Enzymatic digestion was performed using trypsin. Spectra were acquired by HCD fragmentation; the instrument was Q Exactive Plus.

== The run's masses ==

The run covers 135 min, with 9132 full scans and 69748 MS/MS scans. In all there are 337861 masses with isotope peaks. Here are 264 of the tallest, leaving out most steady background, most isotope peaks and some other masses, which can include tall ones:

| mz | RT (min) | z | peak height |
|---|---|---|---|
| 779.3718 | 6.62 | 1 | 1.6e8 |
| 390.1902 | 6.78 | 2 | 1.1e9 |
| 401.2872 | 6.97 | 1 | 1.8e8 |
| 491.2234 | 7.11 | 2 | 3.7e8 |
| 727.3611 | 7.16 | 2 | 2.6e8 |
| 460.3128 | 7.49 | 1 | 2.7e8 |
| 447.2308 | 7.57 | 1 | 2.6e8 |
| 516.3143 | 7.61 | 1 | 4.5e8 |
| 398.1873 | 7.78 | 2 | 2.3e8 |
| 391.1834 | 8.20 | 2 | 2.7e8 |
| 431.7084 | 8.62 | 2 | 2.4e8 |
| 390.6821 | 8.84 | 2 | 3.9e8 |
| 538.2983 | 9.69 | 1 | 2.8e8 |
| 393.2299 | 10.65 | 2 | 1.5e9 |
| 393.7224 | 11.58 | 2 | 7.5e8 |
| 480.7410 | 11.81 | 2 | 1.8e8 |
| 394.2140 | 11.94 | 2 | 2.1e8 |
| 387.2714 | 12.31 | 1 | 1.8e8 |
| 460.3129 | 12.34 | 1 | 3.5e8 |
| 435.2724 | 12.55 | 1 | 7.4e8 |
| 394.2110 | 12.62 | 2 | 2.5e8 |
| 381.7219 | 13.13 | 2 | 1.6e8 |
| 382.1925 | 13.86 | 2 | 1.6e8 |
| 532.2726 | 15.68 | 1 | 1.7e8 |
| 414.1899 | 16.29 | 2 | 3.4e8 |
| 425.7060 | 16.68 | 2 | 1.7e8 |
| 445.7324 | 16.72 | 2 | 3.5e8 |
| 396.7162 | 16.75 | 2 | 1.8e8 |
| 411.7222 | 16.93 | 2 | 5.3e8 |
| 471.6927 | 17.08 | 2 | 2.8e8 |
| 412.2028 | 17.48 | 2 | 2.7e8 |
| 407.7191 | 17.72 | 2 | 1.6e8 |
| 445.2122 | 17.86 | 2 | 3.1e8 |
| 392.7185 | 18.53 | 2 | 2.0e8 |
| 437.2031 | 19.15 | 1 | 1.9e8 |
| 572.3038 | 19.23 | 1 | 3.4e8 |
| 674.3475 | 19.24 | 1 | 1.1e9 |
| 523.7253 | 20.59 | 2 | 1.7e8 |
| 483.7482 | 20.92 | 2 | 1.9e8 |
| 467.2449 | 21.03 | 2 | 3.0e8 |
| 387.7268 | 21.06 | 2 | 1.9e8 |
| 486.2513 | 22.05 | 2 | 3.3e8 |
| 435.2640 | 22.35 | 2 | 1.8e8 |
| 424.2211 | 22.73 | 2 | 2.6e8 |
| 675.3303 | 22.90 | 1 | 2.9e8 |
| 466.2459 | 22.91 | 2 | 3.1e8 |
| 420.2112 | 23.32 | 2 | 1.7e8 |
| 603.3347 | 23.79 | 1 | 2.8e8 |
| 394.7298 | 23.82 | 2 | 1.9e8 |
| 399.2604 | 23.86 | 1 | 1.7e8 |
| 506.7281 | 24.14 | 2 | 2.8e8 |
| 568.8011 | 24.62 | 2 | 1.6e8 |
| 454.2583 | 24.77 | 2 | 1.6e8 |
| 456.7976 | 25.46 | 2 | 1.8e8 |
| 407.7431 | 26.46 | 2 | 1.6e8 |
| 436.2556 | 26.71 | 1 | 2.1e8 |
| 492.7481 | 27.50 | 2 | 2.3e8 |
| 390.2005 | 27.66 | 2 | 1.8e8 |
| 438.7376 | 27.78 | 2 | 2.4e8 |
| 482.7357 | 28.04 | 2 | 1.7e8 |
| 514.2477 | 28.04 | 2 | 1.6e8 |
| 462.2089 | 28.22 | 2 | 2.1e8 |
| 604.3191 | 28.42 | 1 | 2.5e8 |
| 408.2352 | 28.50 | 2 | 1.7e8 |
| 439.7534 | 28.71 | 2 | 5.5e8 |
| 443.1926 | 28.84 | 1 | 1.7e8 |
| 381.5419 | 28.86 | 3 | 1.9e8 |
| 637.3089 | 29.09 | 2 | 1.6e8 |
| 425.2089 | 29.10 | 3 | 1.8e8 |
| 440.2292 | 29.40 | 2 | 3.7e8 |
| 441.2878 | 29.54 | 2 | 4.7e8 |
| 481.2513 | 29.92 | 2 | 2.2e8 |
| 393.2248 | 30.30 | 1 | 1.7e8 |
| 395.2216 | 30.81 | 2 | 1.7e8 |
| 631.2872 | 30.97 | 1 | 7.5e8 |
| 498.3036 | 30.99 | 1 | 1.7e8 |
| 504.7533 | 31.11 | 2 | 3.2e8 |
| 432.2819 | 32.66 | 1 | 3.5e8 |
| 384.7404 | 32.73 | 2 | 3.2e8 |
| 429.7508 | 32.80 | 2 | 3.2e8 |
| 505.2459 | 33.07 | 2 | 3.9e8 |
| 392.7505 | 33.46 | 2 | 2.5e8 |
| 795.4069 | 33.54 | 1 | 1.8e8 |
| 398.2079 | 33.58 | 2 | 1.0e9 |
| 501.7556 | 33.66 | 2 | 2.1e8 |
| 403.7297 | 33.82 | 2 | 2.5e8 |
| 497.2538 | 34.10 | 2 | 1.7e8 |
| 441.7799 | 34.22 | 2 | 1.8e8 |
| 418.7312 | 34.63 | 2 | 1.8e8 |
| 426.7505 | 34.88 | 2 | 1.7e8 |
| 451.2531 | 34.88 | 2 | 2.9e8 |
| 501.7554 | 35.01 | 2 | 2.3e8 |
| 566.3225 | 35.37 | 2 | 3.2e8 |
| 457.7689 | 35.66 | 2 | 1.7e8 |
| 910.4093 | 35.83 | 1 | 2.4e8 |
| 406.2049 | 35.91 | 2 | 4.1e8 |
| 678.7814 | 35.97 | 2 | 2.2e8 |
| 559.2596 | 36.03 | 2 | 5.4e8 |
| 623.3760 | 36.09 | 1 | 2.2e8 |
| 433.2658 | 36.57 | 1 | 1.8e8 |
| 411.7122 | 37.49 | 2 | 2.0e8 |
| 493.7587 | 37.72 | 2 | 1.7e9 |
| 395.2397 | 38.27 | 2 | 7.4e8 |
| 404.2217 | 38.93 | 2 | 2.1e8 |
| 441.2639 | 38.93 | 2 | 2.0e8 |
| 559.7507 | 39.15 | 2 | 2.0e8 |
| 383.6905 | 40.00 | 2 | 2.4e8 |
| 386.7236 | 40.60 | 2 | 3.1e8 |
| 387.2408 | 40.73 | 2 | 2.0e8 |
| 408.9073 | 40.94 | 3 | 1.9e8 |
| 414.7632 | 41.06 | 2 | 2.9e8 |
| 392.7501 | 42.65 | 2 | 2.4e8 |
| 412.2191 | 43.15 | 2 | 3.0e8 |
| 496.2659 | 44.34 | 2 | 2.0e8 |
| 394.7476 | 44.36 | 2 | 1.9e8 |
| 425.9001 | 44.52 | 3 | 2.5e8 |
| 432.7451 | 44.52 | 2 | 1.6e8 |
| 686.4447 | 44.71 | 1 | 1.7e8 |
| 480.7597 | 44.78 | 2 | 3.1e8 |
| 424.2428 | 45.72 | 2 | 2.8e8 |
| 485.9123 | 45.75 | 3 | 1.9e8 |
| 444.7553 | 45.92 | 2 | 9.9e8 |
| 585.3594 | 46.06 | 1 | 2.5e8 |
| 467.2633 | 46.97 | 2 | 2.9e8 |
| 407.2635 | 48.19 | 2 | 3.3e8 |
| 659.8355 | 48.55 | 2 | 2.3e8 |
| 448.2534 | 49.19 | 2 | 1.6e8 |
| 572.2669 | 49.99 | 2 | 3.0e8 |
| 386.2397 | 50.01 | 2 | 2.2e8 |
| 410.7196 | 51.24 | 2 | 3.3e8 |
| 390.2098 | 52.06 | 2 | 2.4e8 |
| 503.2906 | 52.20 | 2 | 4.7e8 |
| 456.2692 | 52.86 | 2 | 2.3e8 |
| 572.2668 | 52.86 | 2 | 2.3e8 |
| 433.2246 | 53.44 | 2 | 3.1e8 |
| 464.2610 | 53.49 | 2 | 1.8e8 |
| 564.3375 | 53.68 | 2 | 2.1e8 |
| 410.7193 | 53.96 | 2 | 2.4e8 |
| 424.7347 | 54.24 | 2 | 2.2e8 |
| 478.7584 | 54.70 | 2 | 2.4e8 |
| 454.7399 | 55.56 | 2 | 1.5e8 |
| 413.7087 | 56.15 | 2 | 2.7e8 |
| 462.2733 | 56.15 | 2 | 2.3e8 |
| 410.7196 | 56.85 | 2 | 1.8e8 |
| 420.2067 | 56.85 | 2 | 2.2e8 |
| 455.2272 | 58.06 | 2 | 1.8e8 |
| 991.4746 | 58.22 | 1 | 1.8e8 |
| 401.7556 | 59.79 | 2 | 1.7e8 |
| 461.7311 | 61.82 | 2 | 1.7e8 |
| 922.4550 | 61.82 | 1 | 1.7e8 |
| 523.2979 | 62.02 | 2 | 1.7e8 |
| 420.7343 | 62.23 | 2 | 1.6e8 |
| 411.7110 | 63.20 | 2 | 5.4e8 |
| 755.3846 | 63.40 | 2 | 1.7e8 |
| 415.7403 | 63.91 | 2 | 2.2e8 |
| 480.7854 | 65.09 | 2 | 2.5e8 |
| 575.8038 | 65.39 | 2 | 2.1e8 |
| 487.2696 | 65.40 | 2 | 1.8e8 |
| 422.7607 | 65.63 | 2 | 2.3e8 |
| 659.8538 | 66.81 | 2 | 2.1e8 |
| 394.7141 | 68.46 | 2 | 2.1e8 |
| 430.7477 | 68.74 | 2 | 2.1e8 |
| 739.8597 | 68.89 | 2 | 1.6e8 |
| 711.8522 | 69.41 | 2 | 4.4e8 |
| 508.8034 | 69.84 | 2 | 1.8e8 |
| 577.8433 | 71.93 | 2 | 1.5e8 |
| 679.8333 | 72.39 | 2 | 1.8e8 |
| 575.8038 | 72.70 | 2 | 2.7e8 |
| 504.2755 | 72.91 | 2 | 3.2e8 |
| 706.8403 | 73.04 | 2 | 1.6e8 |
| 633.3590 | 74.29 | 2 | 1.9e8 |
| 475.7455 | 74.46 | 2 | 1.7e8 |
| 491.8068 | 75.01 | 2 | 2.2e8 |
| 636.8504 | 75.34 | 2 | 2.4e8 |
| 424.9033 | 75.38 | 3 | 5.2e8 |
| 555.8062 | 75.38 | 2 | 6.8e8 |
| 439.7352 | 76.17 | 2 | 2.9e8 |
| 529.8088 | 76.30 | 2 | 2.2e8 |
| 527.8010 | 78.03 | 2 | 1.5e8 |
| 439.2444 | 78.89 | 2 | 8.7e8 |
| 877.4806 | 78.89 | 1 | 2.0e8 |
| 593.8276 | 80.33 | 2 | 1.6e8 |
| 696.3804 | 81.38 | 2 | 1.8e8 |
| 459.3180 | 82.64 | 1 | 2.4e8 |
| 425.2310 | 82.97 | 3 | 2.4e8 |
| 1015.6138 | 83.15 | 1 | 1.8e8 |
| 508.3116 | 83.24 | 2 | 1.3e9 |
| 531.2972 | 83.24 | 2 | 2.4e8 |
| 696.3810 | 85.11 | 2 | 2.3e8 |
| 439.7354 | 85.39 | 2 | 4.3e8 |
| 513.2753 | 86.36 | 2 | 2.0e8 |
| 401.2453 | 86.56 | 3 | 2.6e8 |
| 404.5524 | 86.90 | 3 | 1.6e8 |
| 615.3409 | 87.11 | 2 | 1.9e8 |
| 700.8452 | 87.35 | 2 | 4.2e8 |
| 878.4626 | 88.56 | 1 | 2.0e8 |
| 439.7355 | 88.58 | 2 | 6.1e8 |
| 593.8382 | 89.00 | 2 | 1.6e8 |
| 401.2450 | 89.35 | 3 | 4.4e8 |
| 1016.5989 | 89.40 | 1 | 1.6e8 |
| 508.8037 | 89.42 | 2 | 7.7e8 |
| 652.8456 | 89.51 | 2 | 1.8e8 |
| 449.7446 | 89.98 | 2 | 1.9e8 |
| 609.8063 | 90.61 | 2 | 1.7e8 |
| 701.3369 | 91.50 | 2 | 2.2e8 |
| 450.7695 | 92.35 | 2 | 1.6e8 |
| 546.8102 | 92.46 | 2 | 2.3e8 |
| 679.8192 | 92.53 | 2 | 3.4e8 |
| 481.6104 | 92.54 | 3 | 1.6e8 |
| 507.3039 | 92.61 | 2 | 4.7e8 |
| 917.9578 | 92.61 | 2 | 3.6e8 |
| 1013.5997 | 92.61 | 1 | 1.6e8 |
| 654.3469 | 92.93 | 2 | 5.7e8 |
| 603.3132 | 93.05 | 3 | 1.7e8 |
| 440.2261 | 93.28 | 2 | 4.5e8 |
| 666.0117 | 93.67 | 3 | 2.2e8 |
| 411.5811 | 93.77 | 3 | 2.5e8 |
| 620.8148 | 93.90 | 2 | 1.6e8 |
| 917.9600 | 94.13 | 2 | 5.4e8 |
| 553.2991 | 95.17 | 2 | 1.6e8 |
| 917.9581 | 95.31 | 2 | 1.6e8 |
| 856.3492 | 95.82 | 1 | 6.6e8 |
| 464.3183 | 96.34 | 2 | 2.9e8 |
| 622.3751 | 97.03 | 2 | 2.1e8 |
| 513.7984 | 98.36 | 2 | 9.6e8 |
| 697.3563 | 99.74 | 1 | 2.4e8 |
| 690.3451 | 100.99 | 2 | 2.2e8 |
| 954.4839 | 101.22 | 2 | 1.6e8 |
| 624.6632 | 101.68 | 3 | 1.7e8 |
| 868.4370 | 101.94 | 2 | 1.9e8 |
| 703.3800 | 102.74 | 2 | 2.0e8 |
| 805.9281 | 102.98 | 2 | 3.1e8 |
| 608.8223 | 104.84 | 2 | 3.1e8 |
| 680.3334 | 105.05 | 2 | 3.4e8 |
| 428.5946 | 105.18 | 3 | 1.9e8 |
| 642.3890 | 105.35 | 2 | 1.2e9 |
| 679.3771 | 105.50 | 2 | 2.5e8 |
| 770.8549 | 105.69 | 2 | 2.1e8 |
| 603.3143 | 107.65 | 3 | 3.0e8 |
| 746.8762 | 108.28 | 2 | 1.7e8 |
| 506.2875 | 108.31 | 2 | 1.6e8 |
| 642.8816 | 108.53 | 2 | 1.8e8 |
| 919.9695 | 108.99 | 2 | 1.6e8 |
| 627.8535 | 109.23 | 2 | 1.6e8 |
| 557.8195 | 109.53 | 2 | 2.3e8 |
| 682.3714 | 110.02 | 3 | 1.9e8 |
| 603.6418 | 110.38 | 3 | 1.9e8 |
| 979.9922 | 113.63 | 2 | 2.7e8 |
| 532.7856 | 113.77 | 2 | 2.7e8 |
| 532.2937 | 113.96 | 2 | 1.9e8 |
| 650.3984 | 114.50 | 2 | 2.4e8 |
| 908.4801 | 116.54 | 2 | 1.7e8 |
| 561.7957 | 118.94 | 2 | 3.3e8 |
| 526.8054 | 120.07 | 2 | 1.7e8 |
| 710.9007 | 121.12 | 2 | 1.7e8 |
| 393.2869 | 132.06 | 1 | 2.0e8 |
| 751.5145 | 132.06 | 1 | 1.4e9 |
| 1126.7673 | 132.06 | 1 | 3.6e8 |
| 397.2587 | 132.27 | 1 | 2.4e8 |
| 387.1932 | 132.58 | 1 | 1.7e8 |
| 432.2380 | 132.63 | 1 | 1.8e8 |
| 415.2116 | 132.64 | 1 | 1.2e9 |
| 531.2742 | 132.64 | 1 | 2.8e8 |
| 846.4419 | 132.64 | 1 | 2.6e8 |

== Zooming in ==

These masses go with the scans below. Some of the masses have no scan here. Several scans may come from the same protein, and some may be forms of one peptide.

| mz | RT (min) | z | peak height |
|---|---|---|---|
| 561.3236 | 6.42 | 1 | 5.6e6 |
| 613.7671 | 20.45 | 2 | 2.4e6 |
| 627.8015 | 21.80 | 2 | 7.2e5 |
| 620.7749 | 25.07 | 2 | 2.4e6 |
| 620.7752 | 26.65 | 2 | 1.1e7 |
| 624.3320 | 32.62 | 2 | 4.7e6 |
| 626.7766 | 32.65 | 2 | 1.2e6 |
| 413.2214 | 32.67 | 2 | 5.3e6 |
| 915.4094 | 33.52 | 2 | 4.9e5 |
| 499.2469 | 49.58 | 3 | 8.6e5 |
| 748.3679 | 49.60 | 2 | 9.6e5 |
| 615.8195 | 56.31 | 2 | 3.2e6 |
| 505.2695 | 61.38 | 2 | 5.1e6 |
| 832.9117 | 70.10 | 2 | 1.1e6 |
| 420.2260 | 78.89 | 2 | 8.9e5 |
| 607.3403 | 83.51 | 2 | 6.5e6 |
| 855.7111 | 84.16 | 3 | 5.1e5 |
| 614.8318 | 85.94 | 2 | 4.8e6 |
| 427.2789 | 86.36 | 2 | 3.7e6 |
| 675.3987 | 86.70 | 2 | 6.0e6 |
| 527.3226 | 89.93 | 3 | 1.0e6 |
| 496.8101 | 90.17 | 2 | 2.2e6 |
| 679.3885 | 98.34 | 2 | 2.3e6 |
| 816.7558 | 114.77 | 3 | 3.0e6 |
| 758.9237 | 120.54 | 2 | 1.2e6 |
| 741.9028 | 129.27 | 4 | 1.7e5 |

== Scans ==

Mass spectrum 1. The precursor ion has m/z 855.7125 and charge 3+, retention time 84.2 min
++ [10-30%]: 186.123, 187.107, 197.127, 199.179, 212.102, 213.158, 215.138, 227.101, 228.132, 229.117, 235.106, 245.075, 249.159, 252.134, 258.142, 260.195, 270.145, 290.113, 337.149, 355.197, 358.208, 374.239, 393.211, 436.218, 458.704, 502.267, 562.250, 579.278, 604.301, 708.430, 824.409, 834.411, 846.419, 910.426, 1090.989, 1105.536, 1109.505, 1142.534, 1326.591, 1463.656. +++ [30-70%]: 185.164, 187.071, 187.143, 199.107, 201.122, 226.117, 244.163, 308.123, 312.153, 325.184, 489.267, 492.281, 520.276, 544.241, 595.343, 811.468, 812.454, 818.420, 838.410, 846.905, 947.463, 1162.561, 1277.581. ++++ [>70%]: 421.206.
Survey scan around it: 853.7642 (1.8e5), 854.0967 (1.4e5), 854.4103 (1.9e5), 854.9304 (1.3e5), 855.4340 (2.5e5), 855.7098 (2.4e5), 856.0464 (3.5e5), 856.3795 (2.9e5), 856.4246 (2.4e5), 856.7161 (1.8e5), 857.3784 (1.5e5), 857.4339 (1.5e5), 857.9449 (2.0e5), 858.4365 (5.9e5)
Rank 1: GEPTAFQSHM(+15.99)WDGSAETLDDNIK [almost certain]
Marked peaks: 187.071 = b2, 260.195 = y2, 374.239 = y3, 489.267 = y4, 604.301 = y5, 818.420 = y7, 947.463 = y8, 1090.989 = y19++, 1105.536 = y10, 1162.561 = y11, 1277.581 = y12, 1463.656 = y13

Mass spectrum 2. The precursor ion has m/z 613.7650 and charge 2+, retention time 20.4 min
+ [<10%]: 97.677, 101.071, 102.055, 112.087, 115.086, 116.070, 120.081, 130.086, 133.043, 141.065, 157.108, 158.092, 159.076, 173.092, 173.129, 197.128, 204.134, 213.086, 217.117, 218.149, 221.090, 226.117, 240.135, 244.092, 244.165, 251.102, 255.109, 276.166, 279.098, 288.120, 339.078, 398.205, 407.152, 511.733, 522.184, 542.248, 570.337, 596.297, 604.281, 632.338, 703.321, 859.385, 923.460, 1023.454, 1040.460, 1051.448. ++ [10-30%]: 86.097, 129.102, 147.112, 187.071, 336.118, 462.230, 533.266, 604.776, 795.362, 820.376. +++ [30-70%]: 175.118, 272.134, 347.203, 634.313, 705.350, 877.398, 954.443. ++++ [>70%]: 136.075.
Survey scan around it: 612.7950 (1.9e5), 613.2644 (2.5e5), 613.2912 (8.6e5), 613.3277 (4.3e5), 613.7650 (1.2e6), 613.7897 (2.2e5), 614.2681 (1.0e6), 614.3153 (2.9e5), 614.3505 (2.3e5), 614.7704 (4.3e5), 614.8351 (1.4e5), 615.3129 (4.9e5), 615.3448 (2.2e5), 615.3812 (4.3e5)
Rank 1: ADYGDATADATR [almost certain]
Marked peaks: 112.087 = R-NH3 immonium, 136.075 = Y immonium, 157.108 = y1-H2O, 158.092 = y1-NH3, 159.076 = a2, 173.092 = int. AT, 175.118 = y1, 187.071 = b2, 221.090 = int. YG, 244.092 = int. GDA, 251.102 = int. DY-CO, 276.166 = y2, 279.098 = int. DY, 288.120 = int. DAT, 336.118 = int. DYG, 347.203 = y3, 407.152 = b4, 462.230 = y4, 511.733 = y10-H2O++, 522.184 = b5, 533.266 = y5, 634.313 = y6, 705.350 = y7, 820.376 = y8, 859.385 = y9-H2O, 877.398 = y9, 1040.460 = y10

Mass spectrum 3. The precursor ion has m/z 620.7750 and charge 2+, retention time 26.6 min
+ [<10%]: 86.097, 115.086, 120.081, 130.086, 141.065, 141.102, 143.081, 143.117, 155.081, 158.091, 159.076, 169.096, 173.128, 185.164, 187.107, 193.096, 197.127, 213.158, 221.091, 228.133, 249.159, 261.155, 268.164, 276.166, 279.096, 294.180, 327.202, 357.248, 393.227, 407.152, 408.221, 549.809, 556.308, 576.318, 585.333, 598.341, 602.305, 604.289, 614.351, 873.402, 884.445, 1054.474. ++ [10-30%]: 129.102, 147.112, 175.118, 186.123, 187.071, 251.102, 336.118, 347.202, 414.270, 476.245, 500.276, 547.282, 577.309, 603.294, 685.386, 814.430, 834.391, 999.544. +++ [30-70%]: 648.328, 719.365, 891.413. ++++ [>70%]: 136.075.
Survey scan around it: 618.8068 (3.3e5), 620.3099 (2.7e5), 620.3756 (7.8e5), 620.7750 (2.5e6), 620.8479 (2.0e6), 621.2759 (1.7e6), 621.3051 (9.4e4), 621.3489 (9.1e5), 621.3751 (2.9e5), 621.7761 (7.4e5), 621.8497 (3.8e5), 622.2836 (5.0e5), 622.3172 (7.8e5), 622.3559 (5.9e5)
Rank 1: no confident match

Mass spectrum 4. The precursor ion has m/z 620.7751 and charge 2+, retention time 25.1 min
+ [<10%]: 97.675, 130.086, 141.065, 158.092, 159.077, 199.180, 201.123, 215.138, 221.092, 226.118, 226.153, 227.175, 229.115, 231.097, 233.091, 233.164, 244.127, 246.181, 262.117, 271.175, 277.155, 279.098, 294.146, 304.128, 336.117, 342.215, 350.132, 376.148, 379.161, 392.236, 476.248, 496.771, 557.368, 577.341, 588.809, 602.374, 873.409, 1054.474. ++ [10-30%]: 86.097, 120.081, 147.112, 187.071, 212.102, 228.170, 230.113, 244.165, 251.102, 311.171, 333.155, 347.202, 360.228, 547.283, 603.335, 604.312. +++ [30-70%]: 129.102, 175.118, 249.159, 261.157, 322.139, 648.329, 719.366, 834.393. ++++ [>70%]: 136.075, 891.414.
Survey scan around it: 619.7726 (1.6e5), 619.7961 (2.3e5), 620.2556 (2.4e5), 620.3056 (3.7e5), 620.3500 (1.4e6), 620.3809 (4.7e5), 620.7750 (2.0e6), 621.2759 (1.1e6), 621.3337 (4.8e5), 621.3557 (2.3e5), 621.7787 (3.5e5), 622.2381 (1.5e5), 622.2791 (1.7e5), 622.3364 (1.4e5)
Rank 1: none found

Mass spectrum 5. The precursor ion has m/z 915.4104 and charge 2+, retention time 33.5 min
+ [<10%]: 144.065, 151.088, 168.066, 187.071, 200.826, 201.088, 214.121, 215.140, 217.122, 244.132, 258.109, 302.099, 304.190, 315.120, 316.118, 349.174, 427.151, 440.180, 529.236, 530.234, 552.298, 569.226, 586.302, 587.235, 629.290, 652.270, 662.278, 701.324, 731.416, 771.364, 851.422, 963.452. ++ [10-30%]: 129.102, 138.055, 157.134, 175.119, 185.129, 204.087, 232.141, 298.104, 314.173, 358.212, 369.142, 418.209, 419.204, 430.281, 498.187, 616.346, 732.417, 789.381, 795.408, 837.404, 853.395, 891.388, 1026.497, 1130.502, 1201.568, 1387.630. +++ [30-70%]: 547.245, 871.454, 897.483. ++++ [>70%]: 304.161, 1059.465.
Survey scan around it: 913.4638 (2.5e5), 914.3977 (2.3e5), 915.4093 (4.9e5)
Rank 1: ALEEGEAAPAGTAN(+0.98)QN(+0.98)ER [more likely than not]; or ALEEGEAAPAGTAN(+0.98)Q(+0.98)NER [less likely]
Marked peaks, taking the likeliest candidate: 157.134 = a2, 175.119 = y1, 185.129 = b2, 187.071 = int. EG, 201.088 = int. EA, 258.109 = int. GEA, 298.104 = int. EEG-H2O, 304.161 = y2, 314.173 = b3, 316.118 = int. EEG, 529.236 = y4-H2O, 530.234 = y10++, 547.245 = y4, 629.290 = b6, 662.278 = y5, 771.364 = b8, 891.388 = y8, 1059.465 = y10, 1130.502 = y11, 1201.568 = y12, 1387.630 = y14

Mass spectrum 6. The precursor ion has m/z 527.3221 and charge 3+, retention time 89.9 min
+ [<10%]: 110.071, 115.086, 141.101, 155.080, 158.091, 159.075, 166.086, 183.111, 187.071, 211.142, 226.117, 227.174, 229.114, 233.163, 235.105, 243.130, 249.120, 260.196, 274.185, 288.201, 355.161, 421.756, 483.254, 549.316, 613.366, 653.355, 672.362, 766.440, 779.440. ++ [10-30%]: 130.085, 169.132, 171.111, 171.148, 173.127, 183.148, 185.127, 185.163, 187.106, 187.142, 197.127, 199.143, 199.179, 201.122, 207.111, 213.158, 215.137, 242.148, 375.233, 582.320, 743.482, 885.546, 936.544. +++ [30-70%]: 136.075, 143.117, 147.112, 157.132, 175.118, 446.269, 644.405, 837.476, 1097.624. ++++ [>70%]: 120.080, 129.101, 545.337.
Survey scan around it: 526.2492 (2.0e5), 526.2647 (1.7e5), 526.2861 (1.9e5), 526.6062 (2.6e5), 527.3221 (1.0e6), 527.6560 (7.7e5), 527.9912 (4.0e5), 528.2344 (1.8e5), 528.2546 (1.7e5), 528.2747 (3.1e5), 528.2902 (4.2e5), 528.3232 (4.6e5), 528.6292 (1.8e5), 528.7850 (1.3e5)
Rank 1: LAGLKPDAAVVVATVR [almost certain]
Marked peaks: 157.132 = a2, 158.091 = y1-NH3, 175.118 = y1, 185.127 = b2, 233.163 = b5-H2O++, 242.148 = b3, 274.185 = y2, 355.161 = int. PDAA, 375.233 = y3, 446.269 = y4, 545.337 = y5, 549.316 = y11++, 613.366 = y12++, 644.405 = y6, 766.440 = b8, 837.476 = b9, 885.546 = y9, 936.544 = b10, 1097.624 = y11

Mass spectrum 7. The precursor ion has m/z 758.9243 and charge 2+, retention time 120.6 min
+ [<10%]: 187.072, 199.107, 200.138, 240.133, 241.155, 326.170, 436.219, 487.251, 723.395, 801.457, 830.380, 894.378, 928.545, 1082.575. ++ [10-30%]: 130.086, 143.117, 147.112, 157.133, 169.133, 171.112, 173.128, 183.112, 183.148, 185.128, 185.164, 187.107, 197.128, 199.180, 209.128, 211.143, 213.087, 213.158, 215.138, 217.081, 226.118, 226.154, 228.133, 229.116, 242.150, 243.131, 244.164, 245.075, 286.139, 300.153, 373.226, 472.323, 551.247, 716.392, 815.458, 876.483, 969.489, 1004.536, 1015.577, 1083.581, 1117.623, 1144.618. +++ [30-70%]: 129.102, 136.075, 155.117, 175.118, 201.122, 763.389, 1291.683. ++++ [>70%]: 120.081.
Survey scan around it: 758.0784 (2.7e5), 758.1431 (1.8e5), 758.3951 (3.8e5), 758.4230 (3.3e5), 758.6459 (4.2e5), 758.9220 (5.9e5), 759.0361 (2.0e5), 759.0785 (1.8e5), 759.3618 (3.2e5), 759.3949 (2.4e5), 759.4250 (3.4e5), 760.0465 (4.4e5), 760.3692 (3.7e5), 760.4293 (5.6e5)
Rank 1: (+26.02)-AKFESLVEDLIAR [more likely than not]
Marked peaks: 120.081 = F immonium, 175.118 = y1, 209.128 = b2-NH3, 226.154 = b2, 373.226 = b3, 472.323 = y4, 716.392 = y6, 815.458 = y7, 928.545 = y8, 1015.577 = y9, 1144.618 = y10, 1291.683 = y11

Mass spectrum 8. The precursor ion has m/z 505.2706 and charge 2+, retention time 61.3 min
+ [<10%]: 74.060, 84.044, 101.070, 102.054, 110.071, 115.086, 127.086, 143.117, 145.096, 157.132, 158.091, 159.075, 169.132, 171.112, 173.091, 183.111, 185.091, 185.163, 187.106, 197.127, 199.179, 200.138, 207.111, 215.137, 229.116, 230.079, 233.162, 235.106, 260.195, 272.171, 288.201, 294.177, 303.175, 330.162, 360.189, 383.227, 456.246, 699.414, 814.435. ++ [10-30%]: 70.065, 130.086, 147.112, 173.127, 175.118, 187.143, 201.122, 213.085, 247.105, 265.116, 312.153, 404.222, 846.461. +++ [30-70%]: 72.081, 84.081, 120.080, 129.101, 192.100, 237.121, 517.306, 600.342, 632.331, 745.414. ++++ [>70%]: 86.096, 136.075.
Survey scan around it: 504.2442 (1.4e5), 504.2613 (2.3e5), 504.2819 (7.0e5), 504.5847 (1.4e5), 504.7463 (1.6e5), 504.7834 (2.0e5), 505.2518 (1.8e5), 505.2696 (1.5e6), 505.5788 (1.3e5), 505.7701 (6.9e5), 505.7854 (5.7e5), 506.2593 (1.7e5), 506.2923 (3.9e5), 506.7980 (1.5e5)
Rank 1: YTLDLTQR [almost certain]
Marked peaks: 74.060 = T immonium, 84.044 = Q-NH3 immonium, 86.096 = L/I immonium, 101.070 = Q immonium, 136.075 = Y immonium, 158.091 = y1-NH3, 175.118 = y1, 187.143 = int. TL-CO, 197.127 = int. TL-H2O, 201.122 = int. LD-CO, 215.137 = int. TL, 229.116 = int. LD, 237.121 = a2, 247.105 = b2-H2O, 265.116 = b2, 303.175 = y2, 312.153 = int. TLD-H2O, 330.162 = int. TLD, 360.189 = b3-H2O, 404.222 = y3, 517.306 = y4, 632.331 = y5, 745.414 = y6, 846.461 = y7

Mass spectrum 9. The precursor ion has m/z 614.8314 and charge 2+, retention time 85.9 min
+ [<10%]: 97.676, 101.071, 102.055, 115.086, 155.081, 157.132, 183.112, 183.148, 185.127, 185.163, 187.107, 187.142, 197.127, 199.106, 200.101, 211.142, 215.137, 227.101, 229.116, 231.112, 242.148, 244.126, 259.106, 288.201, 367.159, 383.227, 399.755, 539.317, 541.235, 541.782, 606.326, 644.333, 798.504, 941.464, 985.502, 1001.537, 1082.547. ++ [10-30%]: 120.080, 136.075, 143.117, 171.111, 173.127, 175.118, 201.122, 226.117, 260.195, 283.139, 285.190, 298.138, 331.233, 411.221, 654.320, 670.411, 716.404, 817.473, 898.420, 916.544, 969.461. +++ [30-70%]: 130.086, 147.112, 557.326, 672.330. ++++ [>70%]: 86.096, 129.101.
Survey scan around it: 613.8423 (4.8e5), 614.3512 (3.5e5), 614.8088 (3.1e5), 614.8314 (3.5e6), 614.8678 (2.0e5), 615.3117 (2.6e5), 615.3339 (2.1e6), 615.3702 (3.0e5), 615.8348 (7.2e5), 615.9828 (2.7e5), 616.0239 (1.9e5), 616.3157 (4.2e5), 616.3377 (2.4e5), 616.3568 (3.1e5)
Rank 1: (-17.03)-QFGDKLPEAIK [almost certain]
Marked peaks: 86.096 = L/I immonium, 101.071 = Q immonium, 102.055 = E immonium, 120.080 = F immonium, 129.101 = y1-H2O, 130.086 = y1-NH3, 147.112 = y1, 157.132 = int. AI-CO, 183.148 = int. LP-CO, 185.127 = int. AI, 199.106 = int. PE-CO, 211.142 = int. LP, 227.101 = int. PE, 231.112 = a2, 244.126 = int. DK, 259.106 = b2, 260.195 = y2, 298.138 = int. PEA, 331.233 = y3, 399.755 = y7++, 411.221 = int. LPEA, 539.317 = y5-H2O, 541.235 = b5-H2O, 541.782 = b10++, 557.326 = y5, 644.333 = a6, 654.320 = b6-H2O, 670.411 = y6, 672.330 = b6, 798.504 = y7, 898.420 = b8, 941.464 = a9, 969.461 = b9, 1082.547 = b10

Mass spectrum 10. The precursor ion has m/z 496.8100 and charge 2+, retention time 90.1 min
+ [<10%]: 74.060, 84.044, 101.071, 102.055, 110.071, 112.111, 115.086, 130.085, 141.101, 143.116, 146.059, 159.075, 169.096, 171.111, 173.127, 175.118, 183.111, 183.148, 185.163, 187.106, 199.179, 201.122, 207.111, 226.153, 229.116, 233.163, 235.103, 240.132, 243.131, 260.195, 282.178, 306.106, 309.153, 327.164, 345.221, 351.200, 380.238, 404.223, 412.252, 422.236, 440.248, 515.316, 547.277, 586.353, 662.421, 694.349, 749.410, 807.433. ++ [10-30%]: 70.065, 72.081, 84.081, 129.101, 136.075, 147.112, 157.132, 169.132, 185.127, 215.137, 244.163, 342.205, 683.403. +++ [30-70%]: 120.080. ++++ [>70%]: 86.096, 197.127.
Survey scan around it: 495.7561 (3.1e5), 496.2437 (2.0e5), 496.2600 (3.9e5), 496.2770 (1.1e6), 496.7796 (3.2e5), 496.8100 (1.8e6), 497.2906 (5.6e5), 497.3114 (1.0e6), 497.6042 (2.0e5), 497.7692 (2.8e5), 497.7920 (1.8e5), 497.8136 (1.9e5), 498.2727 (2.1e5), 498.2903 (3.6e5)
Rank 1: (+26.02)-IGIPAASLPK [more likely than not]
Marked peaks: 70.065 = P immonium, 84.081 = K-NH3 immonium, 86.096 = L/I immonium, 112.111 = a1, 129.101 = y1-H2O, 130.085 = y1-NH3, 141.101 = int. PA-CO, 143.116 = int. GI-CO, 147.112 = y1, 159.075 = int. AS, 169.096 = int. PA, 169.132 = a2, 171.111 = int. GI, 173.127 = int. SL-CO, 183.111 = int. SL-H2O, 197.127 = b2, 201.122 = int. SL, 226.153 = y2-H2O, 240.132 = int. PAA, 244.163 = y2, 282.178 = int. IPA, 327.164 = int. PAAS, 342.205 = y7++, 440.248 = int. PAASL, 515.316 = y5, 586.353 = y6, 683.403 = y7

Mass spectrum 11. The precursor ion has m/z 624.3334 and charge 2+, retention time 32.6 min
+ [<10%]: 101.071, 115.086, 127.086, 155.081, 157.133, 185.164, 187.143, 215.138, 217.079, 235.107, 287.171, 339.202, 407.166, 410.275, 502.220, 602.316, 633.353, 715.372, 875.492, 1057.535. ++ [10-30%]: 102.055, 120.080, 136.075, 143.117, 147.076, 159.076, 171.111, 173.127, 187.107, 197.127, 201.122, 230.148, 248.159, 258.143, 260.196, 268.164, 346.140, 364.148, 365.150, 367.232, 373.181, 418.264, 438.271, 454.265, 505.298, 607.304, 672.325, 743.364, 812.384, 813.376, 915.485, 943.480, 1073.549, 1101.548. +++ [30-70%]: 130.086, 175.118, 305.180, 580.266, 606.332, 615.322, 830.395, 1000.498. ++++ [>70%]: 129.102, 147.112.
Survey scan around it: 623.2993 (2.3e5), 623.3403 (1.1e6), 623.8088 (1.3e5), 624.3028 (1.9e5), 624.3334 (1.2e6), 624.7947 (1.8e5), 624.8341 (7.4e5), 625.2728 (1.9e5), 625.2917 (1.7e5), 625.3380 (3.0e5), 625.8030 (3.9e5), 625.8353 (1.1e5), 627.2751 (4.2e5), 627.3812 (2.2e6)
Rank 1: RTN(+0.98)ELGASIGTK [almost certain]
Marked peaks: 102.055 = E immonium, 129.102 = y1-H2O, 130.086 = y1-NH3, 143.117 = int. LG-CO, 147.112 = y1, 159.076 = int. AS, 171.111 = int. LG, 173.127 = int. SI-CO, 201.122 = int. SI, 217.079 = int. TN(+0.98), 230.148 = y2-H2O, 248.159 = y2, 258.143 = int. SIG, 287.171 = y3-H2O, 305.180 = y3, 373.181 = b3, 418.264 = y4, 502.220 = b4, 505.298 = y5, 615.322 = precursor-H2O++, 633.353 = y7, 672.325 = b6, 715.372 = a7, 743.364 = b7, 812.384 = b8-H2O, 813.376 = b8-NH3, 830.395 = b8, 915.485 = a9, 943.480 = b9, 1000.498 = b10, 1073.549 = y11-H2O, 1101.548 = b11

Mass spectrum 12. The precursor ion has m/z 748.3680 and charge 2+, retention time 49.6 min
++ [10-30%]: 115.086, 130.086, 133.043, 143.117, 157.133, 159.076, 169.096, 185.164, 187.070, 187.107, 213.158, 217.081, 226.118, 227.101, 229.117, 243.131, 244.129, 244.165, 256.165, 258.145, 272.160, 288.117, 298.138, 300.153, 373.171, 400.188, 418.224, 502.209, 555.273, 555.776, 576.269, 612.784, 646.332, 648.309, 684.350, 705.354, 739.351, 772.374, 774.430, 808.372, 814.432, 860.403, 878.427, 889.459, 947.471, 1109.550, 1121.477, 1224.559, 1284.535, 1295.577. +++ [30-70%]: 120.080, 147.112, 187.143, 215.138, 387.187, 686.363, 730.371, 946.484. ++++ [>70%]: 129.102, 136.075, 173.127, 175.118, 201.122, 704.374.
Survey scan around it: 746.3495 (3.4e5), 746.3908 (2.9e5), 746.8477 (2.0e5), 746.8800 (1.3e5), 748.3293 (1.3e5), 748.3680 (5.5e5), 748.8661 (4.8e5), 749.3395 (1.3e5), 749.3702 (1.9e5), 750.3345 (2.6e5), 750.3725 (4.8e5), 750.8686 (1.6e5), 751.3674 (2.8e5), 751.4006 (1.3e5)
Rank 1: SLADYGDKLDAAEK [almost certain]
Marked peaks: 129.102 = y1-H2O, 130.086 = y1-NH3, 136.075 = Y immonium, 147.112 = y1, 173.127 = a2, 201.122 = b2, 244.165 = a3, 258.145 = y2-H2O, 272.160 = b3, 300.153 = int. LAD, 387.187 = b4, 418.224 = y4, 555.273 = y10++, 555.776 = y10++ M+1, 612.784 = y11++, 646.332 = y6, 648.309 = y12++, 739.351 = precursor-H2O++, 774.430 = y7, 889.459 = y8, 946.484 = y9, 1109.550 = y10, 1224.559 = y11, 1295.577 = y12

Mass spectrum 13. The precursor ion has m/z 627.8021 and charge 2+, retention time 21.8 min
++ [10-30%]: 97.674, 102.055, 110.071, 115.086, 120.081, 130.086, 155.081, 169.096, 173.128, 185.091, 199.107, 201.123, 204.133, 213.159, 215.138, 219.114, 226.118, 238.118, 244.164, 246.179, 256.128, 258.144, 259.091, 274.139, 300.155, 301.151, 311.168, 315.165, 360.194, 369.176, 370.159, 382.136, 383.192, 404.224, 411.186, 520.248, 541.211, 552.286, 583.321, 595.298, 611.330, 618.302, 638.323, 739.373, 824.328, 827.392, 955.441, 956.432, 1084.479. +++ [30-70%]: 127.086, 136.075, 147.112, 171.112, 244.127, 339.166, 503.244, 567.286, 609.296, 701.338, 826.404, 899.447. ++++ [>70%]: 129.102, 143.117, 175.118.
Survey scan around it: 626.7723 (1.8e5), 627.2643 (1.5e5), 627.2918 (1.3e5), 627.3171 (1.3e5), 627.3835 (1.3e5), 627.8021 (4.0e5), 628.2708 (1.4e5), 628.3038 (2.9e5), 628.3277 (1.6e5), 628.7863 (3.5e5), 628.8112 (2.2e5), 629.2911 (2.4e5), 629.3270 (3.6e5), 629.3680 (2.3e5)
Rank 1: AVEESTAYQTR [almost certain]
Marked peaks: 102.055 = E immonium, 136.075 = Y immonium, 143.117 = a2, 171.112 = b2, 175.118 = y1, 300.155 = b3, 404.224 = y3, 411.186 = b4-H2O, 567.286 = y4, 638.323 = y5, 739.373 = y6, 826.404 = y7, 955.441 = y8, 1084.479 = y9

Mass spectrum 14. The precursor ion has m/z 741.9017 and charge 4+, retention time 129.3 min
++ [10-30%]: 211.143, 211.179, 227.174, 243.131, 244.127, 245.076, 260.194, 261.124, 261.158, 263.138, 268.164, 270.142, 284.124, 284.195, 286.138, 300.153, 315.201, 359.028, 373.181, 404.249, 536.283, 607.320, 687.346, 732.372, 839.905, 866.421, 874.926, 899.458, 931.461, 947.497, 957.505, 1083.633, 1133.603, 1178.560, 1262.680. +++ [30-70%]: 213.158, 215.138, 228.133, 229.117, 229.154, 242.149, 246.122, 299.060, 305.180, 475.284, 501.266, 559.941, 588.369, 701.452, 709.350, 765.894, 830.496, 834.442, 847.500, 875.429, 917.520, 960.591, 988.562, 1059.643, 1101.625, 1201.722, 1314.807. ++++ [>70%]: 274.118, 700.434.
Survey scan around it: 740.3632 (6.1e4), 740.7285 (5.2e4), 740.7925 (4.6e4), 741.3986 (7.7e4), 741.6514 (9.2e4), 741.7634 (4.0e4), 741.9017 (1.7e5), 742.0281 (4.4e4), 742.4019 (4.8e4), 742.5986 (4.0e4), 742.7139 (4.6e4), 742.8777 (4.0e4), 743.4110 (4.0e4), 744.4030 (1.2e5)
Rank 1: KDGTVWTTDKDGIIM(+15.99)ALLASEIIAVTGK with an M+2 precursor [almost certain]
Marked peaks: 244.127 = b2, 284.124 = b3-NH3, 284.195 = int. GII, 286.138 = int. DGI, 305.180 = y3, 404.249 = y4, 475.284 = y5, 501.266 = b5, 559.941 = b15+++, 588.369 = y6, 687.346 = b6, 701.452 = y7, 709.350 = b13++, 765.894 = b14++, 830.496 = y8, 866.421 = b16-NH3++, 874.926 = b16++, 875.429 = b16++ M+1, 917.520 = y9, 931.461 = b17++, 988.562 = y10, 1083.633 = y11-H2O

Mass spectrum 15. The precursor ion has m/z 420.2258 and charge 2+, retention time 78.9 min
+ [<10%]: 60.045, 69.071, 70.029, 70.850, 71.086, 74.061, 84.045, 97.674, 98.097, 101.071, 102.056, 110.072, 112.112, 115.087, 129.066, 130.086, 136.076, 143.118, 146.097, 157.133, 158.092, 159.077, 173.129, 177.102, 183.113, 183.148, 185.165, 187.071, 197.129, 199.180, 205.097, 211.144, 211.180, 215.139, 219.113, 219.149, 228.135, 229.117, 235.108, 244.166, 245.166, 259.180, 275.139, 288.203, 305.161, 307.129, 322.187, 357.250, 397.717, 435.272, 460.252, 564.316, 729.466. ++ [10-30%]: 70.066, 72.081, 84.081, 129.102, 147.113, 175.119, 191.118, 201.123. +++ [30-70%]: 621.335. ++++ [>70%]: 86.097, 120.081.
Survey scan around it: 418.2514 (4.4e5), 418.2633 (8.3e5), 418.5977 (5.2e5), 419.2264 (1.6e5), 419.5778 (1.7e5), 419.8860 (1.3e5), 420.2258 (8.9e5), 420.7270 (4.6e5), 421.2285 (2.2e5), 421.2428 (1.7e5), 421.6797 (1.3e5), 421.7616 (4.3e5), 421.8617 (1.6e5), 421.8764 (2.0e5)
Rank 1: AFGQ(+0.98)LFR [almost certain]
Marked peaks: 86.097 = L/I immonium, 120.081 = F immonium, 158.092 = y1-NH3, 159.077 = int. GQ(+0.98)-CO, 175.119 = y1, 177.102 = int. FG-CO, 187.071 = int. GQ(+0.98), 191.118 = a2, 205.097 = int. FG, 219.113 = b2, 305.161 = y2-NH3, 322.187 = y2, 435.272 = y3, 564.316 = y4, 621.335 = y5

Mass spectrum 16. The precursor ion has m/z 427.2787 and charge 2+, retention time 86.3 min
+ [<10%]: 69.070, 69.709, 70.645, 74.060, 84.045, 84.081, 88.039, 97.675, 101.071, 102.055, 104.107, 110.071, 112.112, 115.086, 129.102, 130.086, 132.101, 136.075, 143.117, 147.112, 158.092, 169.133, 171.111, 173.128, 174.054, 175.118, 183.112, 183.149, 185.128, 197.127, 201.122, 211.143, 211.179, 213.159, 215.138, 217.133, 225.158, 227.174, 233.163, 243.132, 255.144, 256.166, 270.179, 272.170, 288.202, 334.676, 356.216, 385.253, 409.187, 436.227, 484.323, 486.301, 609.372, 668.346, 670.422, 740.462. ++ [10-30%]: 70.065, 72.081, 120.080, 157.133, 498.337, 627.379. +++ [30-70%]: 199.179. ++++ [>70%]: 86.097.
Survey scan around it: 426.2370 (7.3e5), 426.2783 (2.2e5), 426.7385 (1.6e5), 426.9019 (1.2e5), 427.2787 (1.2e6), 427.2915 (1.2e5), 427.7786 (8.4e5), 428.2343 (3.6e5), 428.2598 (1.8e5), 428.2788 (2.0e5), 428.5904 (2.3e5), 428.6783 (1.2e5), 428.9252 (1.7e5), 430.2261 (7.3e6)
Rank 1: LIEIPLR [almost certain]
Marked peaks: 70.065 = P immonium, 84.045 = E-H2O immonium, 86.097 = L/I immonium, 102.055 = E immonium, 158.092 = y1-NH3, 175.118 = y1, 183.149 = int. IP-CO, 199.179 = a2, 211.143 = int. IP, 215.138 = int. IE-CO, 227.174 = b2, 243.132 = int. IE, 288.202 = y2, 356.216 = b3, 385.253 = y3, 498.337 = y4, 609.372 = y5-H2O, 627.379 = y5, 740.462 = y6

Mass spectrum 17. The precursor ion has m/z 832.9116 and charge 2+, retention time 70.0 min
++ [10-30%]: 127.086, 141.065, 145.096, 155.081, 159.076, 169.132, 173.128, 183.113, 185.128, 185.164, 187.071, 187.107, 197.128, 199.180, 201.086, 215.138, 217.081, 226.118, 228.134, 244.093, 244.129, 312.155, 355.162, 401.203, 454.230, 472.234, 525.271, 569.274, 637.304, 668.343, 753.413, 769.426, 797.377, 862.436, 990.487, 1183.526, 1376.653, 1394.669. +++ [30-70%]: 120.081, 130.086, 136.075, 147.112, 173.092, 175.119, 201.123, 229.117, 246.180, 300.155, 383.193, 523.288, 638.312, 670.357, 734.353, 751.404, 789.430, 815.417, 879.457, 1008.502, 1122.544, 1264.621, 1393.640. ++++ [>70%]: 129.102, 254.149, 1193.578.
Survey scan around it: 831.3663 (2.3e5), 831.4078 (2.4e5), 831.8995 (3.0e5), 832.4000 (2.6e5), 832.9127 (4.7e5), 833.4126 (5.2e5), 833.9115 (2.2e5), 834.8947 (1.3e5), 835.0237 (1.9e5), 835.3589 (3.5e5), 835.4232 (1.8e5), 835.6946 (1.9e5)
Rank 1: ATVEAANEQLDNYVK [almost certain]
Marked peaks: 129.102 = y1-H2O, 130.086 = y1-NH3, 136.075 = Y immonium, 145.096 = a2, 147.112 = y1, 155.081 = b2-H2O, 173.092 = b2, 173.128 = int. TV-CO, 183.113 = int. TV-H2O, 201.086 = int. EA, 201.123 = int. TV, 229.117 = int. VE, 244.093 = int. NE, 246.180 = y2, 254.149 = b3-H2O, 300.155 = int. VEA, 383.193 = b4-H2O, 401.203 = b4, 454.230 = b5-H2O, 472.234 = b5, 523.288 = y4, 525.271 = b6-H2O, 638.312 = y5, 751.404 = y6, 797.377 = y14++, 862.436 = y7-NH3, 879.457 = y7, 990.487 = y8-H2O, 1008.502 = y8, 1122.544 = y9, 1193.578 = y10, 1264.621 = y11, 1376.653 = y12-NH3, 1393.640 = y12

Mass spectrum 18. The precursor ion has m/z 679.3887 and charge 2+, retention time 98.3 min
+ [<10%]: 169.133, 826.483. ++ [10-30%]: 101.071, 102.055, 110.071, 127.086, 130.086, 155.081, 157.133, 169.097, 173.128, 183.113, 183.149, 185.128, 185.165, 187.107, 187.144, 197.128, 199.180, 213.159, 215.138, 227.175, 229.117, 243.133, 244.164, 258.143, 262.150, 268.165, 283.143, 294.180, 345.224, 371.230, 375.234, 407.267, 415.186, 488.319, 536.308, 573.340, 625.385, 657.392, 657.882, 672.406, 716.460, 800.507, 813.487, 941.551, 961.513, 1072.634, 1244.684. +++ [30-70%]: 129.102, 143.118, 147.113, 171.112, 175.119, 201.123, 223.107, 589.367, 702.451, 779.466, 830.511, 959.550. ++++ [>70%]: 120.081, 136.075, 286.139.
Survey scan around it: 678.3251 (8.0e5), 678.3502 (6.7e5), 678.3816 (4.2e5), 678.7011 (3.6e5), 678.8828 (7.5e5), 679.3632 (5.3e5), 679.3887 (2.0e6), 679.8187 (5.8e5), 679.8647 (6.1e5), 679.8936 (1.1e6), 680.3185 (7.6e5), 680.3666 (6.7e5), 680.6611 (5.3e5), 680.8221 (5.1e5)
Rank 1: IGDIEQLTIISR [almost certain]
Marked peaks: 101.071 = Q immonium, 102.055 = E immonium, 143.118 = a2, 171.112 = b2, 175.119 = y1, 258.143 = a3, 262.150 = y2, 286.139 = b3, 375.234 = y3, 488.319 = y4, 589.367 = y5, 702.451 = y6, 813.487 = y7-NH3, 830.511 = y7, 959.550 = y8, 1072.634 = y9, 1244.684 = y11

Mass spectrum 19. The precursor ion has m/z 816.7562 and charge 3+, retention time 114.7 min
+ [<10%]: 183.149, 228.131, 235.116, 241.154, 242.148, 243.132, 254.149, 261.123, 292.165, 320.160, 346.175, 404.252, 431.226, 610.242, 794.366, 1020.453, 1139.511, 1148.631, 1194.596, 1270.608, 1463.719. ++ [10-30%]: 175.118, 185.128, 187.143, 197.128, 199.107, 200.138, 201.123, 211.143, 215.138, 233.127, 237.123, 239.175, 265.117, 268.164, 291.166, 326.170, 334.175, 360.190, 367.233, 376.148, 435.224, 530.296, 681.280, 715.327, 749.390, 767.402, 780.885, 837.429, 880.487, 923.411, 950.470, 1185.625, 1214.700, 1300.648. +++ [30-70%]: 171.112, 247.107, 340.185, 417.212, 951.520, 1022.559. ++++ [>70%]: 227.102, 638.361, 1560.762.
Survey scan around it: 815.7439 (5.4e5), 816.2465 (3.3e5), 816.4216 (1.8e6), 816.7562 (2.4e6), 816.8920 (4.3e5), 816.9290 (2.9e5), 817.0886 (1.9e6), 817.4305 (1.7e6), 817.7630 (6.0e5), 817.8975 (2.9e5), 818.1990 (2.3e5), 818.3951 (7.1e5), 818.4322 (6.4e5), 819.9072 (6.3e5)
Rank 1: AVYTLPELPYDYAALEPHISGK with an M+1 precursor [almost certain]
Marked peaks: 171.112 = b2, 183.149 = int. LP-CO, 185.128 = int. AL, 187.143 = int. TL-CO, 197.128 = int. TL-H2O, 199.107 = int. PE-CO, 201.123 = int. IS, 211.143 = int. LP, 215.138 = int. TL, 227.102 = int. PE, 233.127 = int. PY-CO, 235.116 = int. PH, 237.123 = int. YT-CO, 243.132 = int. EL, 247.107 = int. YT-H2O, 261.123 = int. PY, 265.117 = int. YT, 291.166 = y3, 334.175 = b3, 340.185 = int. LPE, 376.148 = int. PYD, 404.252 = y4, 417.212 = b4-H2O, 435.224 = b4, 530.296 = b5-H2O, 638.361 = y6, 715.327 = int. PELPYD, 749.390 = y7-H2O, 767.402 = y7, 780.885 = y14++, 837.429 = y15++, 880.487 = y8, 950.470 = y17++, 951.520 = y9, 1022.559 = y10, 1185.625 = y11, 1300.648 = y12, 1463.719 = y13, 1560.762 = y14

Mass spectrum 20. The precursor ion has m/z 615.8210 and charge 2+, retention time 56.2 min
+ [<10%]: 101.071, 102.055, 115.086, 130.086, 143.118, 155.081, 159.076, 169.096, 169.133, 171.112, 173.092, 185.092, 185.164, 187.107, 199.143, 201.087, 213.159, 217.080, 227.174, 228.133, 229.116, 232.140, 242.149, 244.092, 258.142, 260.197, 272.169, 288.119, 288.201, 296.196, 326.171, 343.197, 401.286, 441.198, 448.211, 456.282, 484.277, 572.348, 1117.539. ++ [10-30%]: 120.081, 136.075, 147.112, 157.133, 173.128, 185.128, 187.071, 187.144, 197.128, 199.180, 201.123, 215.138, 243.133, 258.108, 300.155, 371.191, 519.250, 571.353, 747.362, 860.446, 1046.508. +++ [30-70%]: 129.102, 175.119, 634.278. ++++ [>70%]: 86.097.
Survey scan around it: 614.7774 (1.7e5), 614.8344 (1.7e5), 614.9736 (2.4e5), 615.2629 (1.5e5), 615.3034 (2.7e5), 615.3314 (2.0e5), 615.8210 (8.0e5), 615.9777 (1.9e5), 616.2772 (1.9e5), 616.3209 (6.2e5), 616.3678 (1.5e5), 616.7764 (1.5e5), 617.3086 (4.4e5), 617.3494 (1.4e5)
Rank 1: LAGELIDASEGR [almost certain]
Marked peaks: 86.097 = L/I immonium, 102.055 = E immonium, 157.133 = a2, 159.076 = int. AS, 175.119 = y1, 185.128 = b2, 187.071 = int. GE, 199.180 = int. LI-CO, 201.123 = int. ID-CO, 215.138 = int. EL-CO, 217.080 = int. SE, 227.174 = int. LI, 229.116 = int. ID, 232.140 = y2, 242.149 = b3, 243.133 = int. EL, 258.108 = int. AGE, 288.119 = int. ASE, 300.155 = int. GEL, 343.197 = a4, 371.191 = b4, 448.211 = y4, 456.282 = a5, 484.277 = b5, 519.250 = y5, 634.278 = y6, 747.362 = y7, 860.446 = y8, 1046.508 = y10, 1117.539 = y11

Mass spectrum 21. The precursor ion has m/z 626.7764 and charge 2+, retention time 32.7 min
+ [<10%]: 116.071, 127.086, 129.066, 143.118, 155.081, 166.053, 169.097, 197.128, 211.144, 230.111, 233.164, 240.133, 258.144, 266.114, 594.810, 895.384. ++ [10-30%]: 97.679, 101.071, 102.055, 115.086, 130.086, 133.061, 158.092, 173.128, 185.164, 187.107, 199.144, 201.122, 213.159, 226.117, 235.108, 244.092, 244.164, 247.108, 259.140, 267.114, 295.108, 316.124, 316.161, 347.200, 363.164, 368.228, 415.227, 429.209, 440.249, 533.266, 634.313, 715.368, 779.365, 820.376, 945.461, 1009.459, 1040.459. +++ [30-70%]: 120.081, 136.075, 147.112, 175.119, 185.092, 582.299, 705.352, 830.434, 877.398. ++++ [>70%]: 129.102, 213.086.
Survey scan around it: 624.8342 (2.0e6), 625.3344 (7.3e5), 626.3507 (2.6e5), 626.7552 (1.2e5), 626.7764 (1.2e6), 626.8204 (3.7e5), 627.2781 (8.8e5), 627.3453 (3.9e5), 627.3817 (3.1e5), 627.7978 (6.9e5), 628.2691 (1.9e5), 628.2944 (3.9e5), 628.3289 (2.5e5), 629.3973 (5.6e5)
Against scan 2, the neutral mass is about 26.02 Da heavier. Recurring here: that scan's y1, y3, y5, y6, y7, y8, y9 and y10. Shifted by that mass: that scan's b2 to 213.086.
Rank 1: (+26.02)-ADYGDATADATR [highly likely]
Marked peaks: 136.075 = Y immonium, 158.092 = y1-NH3, 175.119 = y1, 185.092 = a2, 213.086 = b2, 244.092 = int. GDA, 259.140 = y2-NH3, 347.200 = y3, 533.266 = y5, 634.313 = y6, 705.352 = y7, 820.376 = y8, 877.398 = y9, 1040.459 = y10

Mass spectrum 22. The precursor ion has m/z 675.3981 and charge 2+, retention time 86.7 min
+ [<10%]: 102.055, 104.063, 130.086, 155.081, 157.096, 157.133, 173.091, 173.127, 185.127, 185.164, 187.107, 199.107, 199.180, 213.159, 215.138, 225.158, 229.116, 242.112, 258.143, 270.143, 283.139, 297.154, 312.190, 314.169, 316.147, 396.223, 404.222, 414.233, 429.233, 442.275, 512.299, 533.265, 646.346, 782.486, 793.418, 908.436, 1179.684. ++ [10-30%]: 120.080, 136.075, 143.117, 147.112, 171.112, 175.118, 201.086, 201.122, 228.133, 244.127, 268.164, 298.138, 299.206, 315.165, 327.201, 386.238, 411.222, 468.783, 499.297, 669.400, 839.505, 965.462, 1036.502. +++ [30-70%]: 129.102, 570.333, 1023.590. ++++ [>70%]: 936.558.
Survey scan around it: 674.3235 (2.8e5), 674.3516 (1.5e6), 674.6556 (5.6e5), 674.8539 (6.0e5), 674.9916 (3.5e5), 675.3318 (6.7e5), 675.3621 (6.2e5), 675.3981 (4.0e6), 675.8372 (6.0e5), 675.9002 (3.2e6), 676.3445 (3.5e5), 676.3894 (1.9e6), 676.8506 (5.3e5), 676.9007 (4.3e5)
Rank 1: GIGVSPGLVAGPVAR [almost certain]
Marked peaks: 129.102 = int. GV-CO, 143.117 = a2, 155.081 = int. PG, 157.096 = int. GV, 171.112 = b2, 175.118 = y1, 185.164 = int. LV-CO, 187.107 = int. VS, 213.159 = int. LV, 228.133 = b3, 242.112 = int. SPG, 244.127 = int. GVS, 268.164 = int. PGL, 299.206 = a4, 327.201 = b4, 386.238 = a5, 396.223 = b5-H2O, 414.233 = b5, 442.275 = y4, 468.783 = y10++, 499.297 = y5, 512.299 = y11++, 570.333 = y6, 669.400 = y7, 782.486 = y8, 839.505 = y9, 936.558 = y10, 1023.590 = y11, 1179.684 = y13

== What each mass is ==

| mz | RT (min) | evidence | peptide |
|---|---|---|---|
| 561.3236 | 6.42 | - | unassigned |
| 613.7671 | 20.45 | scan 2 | ADYGDATADATR |
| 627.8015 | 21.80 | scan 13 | AVEESTAYQTR |
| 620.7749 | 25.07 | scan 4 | unassigned |
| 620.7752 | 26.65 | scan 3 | unassigned |
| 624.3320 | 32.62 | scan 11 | RTN(+0.98)ELGASIGTK |
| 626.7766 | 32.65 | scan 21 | (+26.02)-ADYGDATADATR |
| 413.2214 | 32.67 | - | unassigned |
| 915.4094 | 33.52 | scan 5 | ALEEGEAAPAGTAN(+0.98)QN(+0.98)ER (site uncertain) |
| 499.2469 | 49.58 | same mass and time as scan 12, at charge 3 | SLADYGDKLDAAEK |
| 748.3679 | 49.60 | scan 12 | SLADYGDKLDAAEK |
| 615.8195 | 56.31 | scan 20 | LAGELIDASEGR |
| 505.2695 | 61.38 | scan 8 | YTLDLTQR |
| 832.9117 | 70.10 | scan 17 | ATVEAANEQLDNYVK |
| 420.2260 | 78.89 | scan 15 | AFGQ(+0.98)LFR |
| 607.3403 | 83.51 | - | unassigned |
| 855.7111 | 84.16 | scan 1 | GEPTAFQSHM(+15.99)WDGSAETLDDNIK |
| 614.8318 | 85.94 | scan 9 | (-17.03)-QFGDKLPEAIK |
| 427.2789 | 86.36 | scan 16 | LIEIPLR |
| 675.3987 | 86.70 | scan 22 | GIGVSPGLVAGPVAR |
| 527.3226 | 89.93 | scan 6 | LAGLKPDAAVVVATVR |
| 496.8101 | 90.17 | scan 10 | (+26.02)-IGIPAASLPK (uncertain) |
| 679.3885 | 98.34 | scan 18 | IGDIEQLTIISR |
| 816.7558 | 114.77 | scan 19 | AVYTLPELPYDYAALEPHISGK with an M+1 precursor |
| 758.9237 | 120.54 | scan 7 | (+26.02)-AKFESLVEDLIAR (uncertain) |
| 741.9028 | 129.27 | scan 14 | KDGTVWTTDKDGIIM(+15.99)ALLASEIIAVTGK with an M+2 precursor |